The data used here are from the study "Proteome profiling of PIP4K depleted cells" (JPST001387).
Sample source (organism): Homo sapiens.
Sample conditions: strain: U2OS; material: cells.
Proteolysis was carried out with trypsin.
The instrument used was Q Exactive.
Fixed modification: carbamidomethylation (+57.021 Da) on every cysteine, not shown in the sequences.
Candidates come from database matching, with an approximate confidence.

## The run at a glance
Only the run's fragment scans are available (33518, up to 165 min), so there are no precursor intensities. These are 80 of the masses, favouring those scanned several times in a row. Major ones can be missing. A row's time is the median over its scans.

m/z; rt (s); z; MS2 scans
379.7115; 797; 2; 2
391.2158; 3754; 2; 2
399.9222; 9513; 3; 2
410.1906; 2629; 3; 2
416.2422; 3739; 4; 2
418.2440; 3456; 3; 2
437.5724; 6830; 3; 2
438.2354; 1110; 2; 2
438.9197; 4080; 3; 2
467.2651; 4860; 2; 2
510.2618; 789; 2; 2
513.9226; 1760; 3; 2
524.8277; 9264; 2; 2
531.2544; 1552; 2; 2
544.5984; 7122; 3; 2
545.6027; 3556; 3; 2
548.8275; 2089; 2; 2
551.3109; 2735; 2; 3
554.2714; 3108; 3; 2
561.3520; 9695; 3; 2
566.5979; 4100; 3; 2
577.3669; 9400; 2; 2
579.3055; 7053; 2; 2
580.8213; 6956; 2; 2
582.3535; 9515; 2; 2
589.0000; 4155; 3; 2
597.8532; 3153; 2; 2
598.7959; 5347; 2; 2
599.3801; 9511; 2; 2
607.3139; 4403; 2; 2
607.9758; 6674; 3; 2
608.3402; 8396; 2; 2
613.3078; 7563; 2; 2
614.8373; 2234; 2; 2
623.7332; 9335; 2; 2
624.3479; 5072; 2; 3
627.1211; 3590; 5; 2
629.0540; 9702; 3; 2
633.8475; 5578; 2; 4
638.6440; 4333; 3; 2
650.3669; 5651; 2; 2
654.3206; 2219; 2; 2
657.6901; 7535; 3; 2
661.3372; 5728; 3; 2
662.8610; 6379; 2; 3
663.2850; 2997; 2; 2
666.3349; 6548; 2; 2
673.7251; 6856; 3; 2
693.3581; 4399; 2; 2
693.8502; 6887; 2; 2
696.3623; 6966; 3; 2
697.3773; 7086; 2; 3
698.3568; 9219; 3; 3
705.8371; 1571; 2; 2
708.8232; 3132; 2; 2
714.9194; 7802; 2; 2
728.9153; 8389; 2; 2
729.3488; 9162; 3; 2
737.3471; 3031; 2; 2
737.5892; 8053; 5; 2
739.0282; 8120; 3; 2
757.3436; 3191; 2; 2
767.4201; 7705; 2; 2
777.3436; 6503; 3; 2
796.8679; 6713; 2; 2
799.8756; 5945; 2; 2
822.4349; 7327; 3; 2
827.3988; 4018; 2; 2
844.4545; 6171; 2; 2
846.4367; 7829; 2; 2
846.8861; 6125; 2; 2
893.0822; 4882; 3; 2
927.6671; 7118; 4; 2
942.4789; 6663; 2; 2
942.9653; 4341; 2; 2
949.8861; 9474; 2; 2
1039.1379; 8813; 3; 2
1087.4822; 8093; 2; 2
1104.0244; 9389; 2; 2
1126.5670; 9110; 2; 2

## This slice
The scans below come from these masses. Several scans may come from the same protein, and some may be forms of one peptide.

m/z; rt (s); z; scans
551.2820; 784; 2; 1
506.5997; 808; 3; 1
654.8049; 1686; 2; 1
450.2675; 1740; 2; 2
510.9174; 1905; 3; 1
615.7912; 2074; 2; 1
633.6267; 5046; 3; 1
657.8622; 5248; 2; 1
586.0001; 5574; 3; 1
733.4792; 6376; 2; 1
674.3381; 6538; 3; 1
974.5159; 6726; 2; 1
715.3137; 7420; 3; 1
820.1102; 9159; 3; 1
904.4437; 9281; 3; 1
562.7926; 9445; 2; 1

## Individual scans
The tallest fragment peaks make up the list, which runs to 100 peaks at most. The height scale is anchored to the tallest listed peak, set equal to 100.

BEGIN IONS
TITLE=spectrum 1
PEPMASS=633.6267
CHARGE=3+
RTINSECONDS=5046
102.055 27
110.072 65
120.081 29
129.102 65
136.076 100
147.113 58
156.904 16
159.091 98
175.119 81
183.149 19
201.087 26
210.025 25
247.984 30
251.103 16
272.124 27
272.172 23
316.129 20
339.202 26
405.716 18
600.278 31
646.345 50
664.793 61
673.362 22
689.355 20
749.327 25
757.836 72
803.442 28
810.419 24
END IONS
Call: EAALWEMEEHQLQER (0.99)
Fragment ions:
- a1, 102.06
- immonium H, 110.07
- immonium W, 159.09
- y1, 175.12
- b2, 201.09
- b3, 272.12
- internal WE, 316.13
- y6^2, 405.72
- y9^2, 600.28
- y10^2, 664.79
- y5, 673.36
- y11-NH3^2, 749.33
- y11^2, 757.84
- y6, 810.42

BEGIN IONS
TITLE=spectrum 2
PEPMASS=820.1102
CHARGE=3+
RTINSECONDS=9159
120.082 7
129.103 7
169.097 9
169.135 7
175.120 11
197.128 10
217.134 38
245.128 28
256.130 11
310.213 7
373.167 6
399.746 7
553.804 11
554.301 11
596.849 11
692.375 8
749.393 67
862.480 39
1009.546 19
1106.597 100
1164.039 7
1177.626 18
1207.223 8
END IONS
Call: ATTPVIMVGPGTGVAPFIGFIQER (0.90)
Fragment ions:
- immonium F, 120.08
- internal AP, 169.10
- internal PV-CO, 169.14
- y1, 175.12
- internal PV, 197.13
- internal PF-CO, 217.13
- internal PF, 245.13
- b3-H2O, 256.13
- internal PVI, 310.21
- y9^2, 553.80
- y9^2+i, 554.30
- y5, 692.38
- y6, 749.39
- y7, 862.48
- y8, 1009.55
- y9, 1106.60
- y10, 1177.63

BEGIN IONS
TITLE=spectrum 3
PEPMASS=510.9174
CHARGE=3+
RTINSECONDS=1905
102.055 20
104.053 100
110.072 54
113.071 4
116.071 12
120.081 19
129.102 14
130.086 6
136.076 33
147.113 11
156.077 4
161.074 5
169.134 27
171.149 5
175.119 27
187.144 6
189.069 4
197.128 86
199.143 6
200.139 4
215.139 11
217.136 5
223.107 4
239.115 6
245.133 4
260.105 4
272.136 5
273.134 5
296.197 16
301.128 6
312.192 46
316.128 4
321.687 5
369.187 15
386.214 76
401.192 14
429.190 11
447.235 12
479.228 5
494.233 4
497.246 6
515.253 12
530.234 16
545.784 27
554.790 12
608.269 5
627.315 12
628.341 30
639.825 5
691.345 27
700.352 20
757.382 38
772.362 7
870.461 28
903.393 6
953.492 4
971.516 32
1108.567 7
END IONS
Call: MGAYHTIELEPNR (0.99)
Fragment ions:
- immonium E, 102.06
- immonium M, 104.05
- immonium H, 110.07
- immonium Y, 136.08
- a2, 161.07
- y1, 175.12
- internal TI-CO, 187.14
- b2, 189.07
- internal TI-H2O, 197.13
- internal TI, 215.14
- internal HT, 239.12
- b3, 260.11
- y2-NH3, 272.14
- internal YH-CO, 273.13
- internal YH, 301.13
- y3-NH3, 369.19
- y3, 386.21
- internal GAYH, 429.19
- y4-H2O, 497.25
- y4, 515.25
- y9-H2O^2, 545.78
- y9^2, 554.79
- y10-H2O^2, 627.32
- y5, 628.34
- y12-H2O^2, 691.35
- y12^2, 700.35
- y6, 757.38
- y7, 870.46
- b8, 903.39
- y8, 971.52
- y9, 1108.57

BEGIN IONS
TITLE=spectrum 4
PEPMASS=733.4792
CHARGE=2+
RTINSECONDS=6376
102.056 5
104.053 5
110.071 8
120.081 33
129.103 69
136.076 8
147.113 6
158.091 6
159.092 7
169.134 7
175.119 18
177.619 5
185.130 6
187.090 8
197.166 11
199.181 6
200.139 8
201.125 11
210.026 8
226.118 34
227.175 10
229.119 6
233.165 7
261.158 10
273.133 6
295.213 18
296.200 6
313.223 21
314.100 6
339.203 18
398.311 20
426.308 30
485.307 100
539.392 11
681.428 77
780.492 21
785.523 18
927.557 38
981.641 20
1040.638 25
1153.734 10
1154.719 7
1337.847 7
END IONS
Call: KAIIIFVPVPQLK (0.99)
Fragment ions:
- immonium F, 120.08
- y1-H2O, 129.10
- y1, 147.11
- internal AI, 185.13
- internal II-CO, 199.18
- b2, 200.14
- internal PQ, 226.12
- internal II, 227.18
- internal IF-CO, 233.17
- internal IF, 261.16
- b3-H2O, 295.21
- b3-NH3, 296.20
- b3, 313.22
- internal PQL, 339.20
- a4, 398.31
- b4, 426.31
- y4, 485.31
- b5, 539.39
- y6, 681.43
- y7, 780.49
- b7, 785.52
- y8, 927.56
- b9, 981.64
- y9, 1040.64
- y10, 1153.73
- y12, 1337.85

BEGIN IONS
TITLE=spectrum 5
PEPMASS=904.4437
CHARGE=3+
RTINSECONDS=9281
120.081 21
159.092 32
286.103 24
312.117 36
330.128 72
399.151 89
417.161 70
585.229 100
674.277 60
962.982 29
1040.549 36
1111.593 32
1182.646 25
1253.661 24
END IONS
Call: (ac)-ATDSWALAVDEQEAAAESLSNLHLK (0.90)
Fragment ions:
- immonium W, 159.09
- b3-H2O, 312.12
- b3, 330.13
- b4-H2O, 399.15
- b4, 417.16
- b5-H2O, 585.23
- b6, 674.28
- y18^2, 962.98
- y11, 1182.65

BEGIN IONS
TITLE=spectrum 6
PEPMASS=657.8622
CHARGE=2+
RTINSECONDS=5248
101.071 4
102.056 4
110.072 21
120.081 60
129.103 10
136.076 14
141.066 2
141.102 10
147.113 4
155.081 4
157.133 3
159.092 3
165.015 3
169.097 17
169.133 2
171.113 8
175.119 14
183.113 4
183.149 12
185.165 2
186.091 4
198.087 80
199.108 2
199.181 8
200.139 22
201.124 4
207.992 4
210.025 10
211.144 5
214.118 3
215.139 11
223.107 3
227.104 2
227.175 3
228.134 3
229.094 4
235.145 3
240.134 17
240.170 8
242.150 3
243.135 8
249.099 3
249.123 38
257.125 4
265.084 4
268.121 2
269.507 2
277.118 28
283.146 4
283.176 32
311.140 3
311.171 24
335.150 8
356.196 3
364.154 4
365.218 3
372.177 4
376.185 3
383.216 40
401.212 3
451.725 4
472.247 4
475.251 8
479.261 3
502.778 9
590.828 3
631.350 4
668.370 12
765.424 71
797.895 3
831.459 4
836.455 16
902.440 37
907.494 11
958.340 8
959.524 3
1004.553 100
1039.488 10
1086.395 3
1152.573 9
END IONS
Call: AAAPAPFLPM(ox)TVL (0.70)
Fragment ions:
- immonium F, 120.08
- b3, 214.12
- internal AAP, 240.13
- a4, 283.18
- b4, 311.17
- b6, 479.26
- y9, 1004.55

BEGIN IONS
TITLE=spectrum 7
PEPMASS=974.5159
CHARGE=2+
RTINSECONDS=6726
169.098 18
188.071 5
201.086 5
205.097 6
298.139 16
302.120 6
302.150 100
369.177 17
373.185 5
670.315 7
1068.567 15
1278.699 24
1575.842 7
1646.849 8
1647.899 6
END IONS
Call: RQLAALGQTEPLPAEAPW (0.90)
Fragment ions:
- internal PA, 169.10
- internal AE, 201.09
- y1, 205.10
- internal PAE, 298.14
- y2, 302.15
- internal PAEA, 369.18
- y3, 373.19
- y6, 670.32
- b10, 1068.57
- b12, 1278.70
- b15, 1575.84
- y16-NH3, 1646.85

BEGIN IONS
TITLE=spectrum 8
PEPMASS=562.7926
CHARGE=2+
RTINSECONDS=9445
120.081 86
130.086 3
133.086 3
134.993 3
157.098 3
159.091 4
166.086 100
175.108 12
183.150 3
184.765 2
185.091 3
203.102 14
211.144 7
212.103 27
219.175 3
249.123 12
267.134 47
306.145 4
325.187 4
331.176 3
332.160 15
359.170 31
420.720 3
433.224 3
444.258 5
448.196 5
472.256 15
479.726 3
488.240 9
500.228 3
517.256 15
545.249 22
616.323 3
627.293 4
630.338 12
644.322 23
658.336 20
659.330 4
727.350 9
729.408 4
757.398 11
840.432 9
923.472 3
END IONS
Call: IPNFWVTTF (0.99)
Fragment ions:
- immonium F, 120.08
- immonium W, 159.09
- y1, 166.09
- internal TT-CO, 175.11
- a2, 183.15
- internal TT-H2O, 185.09
- internal TT, 203.10
- b2, 211.14
- internal PN, 212.10
- y2-H2O, 249.12
- y2, 267.13
- b3, 325.19
- internal PNF, 359.17
- internal FWV, 433.22
- a4, 444.26
- internal NFW, 448.20
- b4, 472.26
- internal PNFW, 545.25
- a5, 630.34
- internal PNFWV, 644.32
- b5, 658.34
- a6, 729.41
- b6, 757.40
- b7-H2O, 840.43

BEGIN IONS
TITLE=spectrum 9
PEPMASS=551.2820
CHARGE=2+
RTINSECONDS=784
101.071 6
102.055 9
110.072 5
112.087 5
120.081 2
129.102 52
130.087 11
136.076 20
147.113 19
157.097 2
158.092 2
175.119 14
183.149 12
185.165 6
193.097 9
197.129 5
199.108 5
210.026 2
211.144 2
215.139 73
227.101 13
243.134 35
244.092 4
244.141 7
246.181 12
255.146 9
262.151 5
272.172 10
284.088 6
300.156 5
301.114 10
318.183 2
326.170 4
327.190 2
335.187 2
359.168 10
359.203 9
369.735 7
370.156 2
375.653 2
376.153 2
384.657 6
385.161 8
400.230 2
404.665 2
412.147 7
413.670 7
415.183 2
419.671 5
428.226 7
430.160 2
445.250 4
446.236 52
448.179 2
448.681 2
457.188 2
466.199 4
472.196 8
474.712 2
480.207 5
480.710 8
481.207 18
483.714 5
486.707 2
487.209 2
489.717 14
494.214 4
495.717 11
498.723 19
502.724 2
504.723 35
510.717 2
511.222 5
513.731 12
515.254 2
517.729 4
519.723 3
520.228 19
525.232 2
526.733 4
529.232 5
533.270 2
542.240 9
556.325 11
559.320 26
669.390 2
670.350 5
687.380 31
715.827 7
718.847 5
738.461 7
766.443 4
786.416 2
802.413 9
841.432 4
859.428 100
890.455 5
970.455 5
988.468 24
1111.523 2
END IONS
Call: LEGDQISSPR (0.99)
Fragment ions:
- immonium Q, 101.07
- immonium E, 102.06
- immonium R-NH3, 112.09
- y1-NH3, 158.09
- y1, 175.12
- a2, 215.14
- b2, 243.13
- internal DQ, 244.09
- y2-NH3, 255.15
- y2, 272.17
- b3, 300.16
- internal GDQ, 301.11
- y6-H2O^2, 335.19
- y3, 359.20
- b4, 415.18
- y4-H2O, 428.23
- internal EGDQ, 430.16
- y4, 446.24
- b5-H2O, 525.23
- y5, 559.32
- y6-NH3, 670.35
- y6, 687.38
- y7, 802.41
- y8, 859.43
- y9-H2O, 970.46
- y9, 988.47

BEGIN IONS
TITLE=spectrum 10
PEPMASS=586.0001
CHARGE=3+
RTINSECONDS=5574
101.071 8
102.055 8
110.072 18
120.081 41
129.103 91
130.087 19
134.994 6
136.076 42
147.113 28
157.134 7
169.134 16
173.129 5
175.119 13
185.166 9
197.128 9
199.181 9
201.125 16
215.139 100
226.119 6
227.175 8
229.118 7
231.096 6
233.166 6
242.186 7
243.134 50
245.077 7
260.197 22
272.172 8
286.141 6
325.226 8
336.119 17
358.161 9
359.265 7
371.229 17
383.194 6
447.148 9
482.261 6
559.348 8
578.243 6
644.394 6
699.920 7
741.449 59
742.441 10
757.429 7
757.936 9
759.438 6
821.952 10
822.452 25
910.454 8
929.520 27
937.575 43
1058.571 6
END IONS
Call: IEDYGLKPVPGDLVLK (0.99)
Fragment ions:
- immonium E, 102.06
- y1-H2O, 129.10
- y1-NH3, 130.09
- immonium Y, 136.08
- y1, 147.11
- internal PV-CO, 169.13
- internal PV, 197.13
- internal DL-CO, 201.13
- a2, 215.14
- internal DL, 229.12
- y2-H2O, 242.19
- b2, 243.13
- internal ED, 245.08
- y2, 260.20
- internal GDL, 286.14
- internal KPV, 325.23
- internal DYG, 336.12
- b3, 358.16
- y3, 359.27
- y7^2, 371.23
- internal PGDL, 383.19
- internal PGDLV, 482.26
- b5, 578.24
- y6, 644.39
- y13^2, 699.92
- y7, 741.45
- y14^2, 757.43
- y14^2+i, 757.94
- y15^2, 821.95
- y9, 937.58

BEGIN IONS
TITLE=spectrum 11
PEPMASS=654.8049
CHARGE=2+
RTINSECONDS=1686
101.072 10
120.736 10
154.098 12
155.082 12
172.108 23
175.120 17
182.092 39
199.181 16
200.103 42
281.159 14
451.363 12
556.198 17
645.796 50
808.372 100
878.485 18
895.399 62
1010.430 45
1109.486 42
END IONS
Call: QAVDSPAASFCR (0.90)
Fragment ions:
- a1, 101.07
- a2, 172.11
- y1, 175.12
- b2-H2O, 182.09
- b2, 200.10
- b3-H2O, 281.16
- p-H2O^2, 645.80
- y7, 808.37
- y8, 895.40
- y9, 1010.43
- y10, 1109.49

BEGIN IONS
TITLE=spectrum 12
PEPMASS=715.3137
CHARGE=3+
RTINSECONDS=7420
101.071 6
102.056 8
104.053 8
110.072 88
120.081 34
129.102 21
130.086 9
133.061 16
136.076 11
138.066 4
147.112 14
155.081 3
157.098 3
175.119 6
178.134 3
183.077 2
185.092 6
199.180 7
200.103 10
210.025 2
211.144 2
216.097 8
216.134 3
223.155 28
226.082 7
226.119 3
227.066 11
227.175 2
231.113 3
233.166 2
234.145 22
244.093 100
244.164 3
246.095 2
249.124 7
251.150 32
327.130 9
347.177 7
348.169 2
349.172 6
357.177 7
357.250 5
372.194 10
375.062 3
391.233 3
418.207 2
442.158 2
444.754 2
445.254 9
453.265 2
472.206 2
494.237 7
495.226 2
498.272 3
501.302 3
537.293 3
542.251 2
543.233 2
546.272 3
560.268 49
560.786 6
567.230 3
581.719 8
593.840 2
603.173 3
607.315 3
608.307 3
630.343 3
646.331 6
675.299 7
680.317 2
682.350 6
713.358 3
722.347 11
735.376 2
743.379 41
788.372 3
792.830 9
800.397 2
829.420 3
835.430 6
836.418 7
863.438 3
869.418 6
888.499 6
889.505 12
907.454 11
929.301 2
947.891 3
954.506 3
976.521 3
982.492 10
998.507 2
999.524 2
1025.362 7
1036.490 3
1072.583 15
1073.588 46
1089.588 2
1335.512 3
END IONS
Call: no reliable match

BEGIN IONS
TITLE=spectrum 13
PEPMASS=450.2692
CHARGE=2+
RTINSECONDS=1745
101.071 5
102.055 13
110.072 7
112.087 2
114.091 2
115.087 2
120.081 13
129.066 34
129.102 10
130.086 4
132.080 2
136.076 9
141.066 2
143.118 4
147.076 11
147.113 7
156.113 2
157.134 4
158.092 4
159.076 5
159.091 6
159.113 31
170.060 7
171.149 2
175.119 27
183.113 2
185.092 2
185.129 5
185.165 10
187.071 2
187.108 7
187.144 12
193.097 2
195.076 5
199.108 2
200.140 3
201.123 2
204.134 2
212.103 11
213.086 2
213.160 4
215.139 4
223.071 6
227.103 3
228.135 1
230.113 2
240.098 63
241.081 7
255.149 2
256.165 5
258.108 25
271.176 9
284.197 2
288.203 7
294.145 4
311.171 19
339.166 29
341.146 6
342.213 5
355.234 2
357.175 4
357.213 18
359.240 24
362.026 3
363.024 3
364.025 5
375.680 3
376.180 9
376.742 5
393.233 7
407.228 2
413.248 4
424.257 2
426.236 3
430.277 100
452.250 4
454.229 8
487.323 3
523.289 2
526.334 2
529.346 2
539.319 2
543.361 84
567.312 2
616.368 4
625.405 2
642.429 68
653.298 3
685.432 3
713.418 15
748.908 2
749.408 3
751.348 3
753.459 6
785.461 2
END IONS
Call: EQVIAALR (0.99)
Fragment ions:
- immonium Q, 101.07
- a1, 102.06
- immonium R-NH3, 112.09
- internal IA-CO, 157.13
- y1-NH3, 158.09
- y1, 175.12
- internal IA, 185.13
- internal VI-CO, 185.17
- internal QV-CO, 200.14
- internal VI, 213.16
- internal QV, 228.14
- a2, 230.11
- b2-H2O, 240.10
- b2-NH3, 241.08
- internal IAA, 256.17
- b2, 258.11
- y2-NH3, 271.18
- internal VIA, 284.20
- y2, 288.20
- b3-H2O, 339.17
- y3-NH3, 342.21
- internal VIAA, 355.23
- b3, 357.18
- y3, 359.24
- y4-NH3, 413.25
- y4, 430.28
- b4-H2O, 452.25
- b5-H2O, 523.29
- y5-NH3, 526.33
- y5, 543.36
- y6-NH3, 625.41
- y6, 642.43
- y7-NH3, 753.46

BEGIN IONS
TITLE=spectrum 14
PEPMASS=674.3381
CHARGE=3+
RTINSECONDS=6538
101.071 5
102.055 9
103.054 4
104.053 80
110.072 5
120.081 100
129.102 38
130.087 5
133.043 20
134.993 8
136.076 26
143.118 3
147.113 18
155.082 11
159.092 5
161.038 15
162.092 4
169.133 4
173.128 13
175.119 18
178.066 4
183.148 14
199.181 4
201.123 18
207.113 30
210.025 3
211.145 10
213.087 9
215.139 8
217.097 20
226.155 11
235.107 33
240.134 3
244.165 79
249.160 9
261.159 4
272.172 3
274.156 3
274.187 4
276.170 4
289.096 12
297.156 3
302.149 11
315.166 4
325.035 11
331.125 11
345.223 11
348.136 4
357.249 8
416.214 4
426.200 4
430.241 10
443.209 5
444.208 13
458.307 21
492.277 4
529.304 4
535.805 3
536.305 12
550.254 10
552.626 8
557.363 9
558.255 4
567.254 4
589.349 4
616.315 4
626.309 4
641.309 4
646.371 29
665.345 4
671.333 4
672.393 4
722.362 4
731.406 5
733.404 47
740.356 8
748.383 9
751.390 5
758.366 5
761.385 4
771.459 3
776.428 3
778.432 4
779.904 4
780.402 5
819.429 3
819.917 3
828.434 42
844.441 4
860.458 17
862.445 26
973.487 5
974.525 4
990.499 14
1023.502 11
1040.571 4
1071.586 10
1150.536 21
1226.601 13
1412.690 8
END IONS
Call: FSMPGFKGEGPDVDVTLPK (0.99)
Fragment ions:
- immonium E, 102.06
- immonium M, 104.05
- immonium F, 120.08
- y1-H2O, 129.10
- y1-NH3, 130.09
- y1, 147.11
- a2, 207.11
- b2-H2O, 217.10
- y2-H2O, 226.16
- b2, 235.11
- y2, 244.17
- internal KGE-H2O, 297.16
- internal PGF, 302.15
- internal KGE, 315.17
- b3-H2O, 348.14
- y3, 357.25
- internal PGFK, 430.24
- y9^2, 492.28
- y16^3, 552.63
- y5, 557.36
- y6, 672.39
- y14^2, 751.39
- y7, 771.46
- y15^2, 779.90
- y15^2+i, 780.40
- y16-H2O^2, 819.43
- y16-NH3^2, 819.92
- y16^2, 828.43
- y10, 1040.57

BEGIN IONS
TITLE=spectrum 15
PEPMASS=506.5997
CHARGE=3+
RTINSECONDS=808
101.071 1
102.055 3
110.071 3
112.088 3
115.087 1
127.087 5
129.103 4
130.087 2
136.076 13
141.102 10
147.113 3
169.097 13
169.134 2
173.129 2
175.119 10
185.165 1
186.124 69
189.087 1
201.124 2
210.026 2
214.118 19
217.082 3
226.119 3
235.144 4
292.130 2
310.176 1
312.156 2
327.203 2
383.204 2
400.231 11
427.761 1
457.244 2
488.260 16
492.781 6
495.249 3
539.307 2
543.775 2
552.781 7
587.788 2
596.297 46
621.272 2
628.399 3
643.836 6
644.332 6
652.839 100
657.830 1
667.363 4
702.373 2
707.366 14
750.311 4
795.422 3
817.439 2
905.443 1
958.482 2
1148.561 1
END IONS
Call: NVLSEYQQRPQR (0.99)
Fragment ions:
- immonium Q, 101.07
- immonium E, 102.06
- immonium R-NH3, 112.09
- immonium Y, 136.08
- internal LS-CO, 173.13
- y1, 175.12
- a2, 186.12
- internal SE-CO, 189.09
- internal LS, 201.12
- b2, 214.12
- internal SE, 217.08
- internal PQ, 226.12
- internal YQ, 292.13
- b3-NH3, 310.18
- b3, 327.20
- y3-NH3, 383.20
- y3, 400.23
- y7^2, 488.26
- y4-NH3, 539.31
- y8-H2O^2, 543.78
- y8^2, 552.78
- y9-NH3^2, 587.79
- y9^2, 596.30
- y10-H2O^2, 643.84
- y10-NH3^2, 644.33
- y10^2, 652.84
- y5-NH3, 667.36
- y11^2, 702.37
- y6-NH3, 795.42
- y7-NH3, 958.48

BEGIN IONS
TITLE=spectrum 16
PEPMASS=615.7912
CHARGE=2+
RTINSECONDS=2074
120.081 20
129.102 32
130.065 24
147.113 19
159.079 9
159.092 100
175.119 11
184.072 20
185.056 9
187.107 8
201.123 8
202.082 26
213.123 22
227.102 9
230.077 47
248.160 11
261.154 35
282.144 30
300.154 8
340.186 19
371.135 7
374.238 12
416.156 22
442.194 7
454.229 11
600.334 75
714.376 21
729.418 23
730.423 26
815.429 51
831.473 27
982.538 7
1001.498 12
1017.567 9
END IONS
Call: NDWTNPEINK (0.99)
Fragment ions:
- y1-H2O, 129.10
- y1, 147.11
- immonium W, 159.09
- a2, 202.08
- internal PE, 227.10
- b2, 230.08
- y2, 261.15
- internal PEI, 340.19
- y3, 374.24
- b3, 416.16
- internal TNPE, 442.19
- internal NPEI, 454.23
- y5, 600.33
- y6, 714.38
- y7, 815.43
- y8, 1001.50

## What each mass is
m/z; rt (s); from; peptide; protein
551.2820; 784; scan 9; LEGDQISSPR; UPP1
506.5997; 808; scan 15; NVLSEYQQRPQR; UPP1
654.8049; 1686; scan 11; QAVDSPAASFCR; NOL6
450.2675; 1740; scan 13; EQVIAALR; RAD23B
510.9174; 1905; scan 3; MGAYHTIELEPNR; PELO
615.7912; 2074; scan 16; NDWTNPEINK; EMC8
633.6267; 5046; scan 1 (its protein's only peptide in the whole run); EAALWEMEEHQLQER; STK10 (rests on one peptide)
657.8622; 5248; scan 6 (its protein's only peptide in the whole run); AAAPAPFLPM(ox)TVL (uncertain); TCF7, if the peptide is right (rests on one peptide)
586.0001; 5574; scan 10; IEDYGLKPVPGDLVLK; PUS7
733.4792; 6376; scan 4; KAIIIFVPVPQLK; RPS7
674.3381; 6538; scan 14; FSMPGFKGEGPDVDVTLPK; AHNAK
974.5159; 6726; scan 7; RQLAALGQTEPLPAEAPW; ARHGEF2
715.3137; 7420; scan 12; unknown; -
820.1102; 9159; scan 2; ATTPVIMVGPGTGVAPFIGFIQER; POR
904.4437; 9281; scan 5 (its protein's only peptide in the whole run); (ac)-ATDSWALAVDEQEAAAESLSNLHLK; DDX19B (rests on one peptide)
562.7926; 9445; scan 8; IPNFWVTTF; SET

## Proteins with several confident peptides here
- Scans 9 and 15: 2 peptides of Uridine phosphorylase 1 (UPP1, Q16831). These scans cover residues 276-297 of its 310 residues.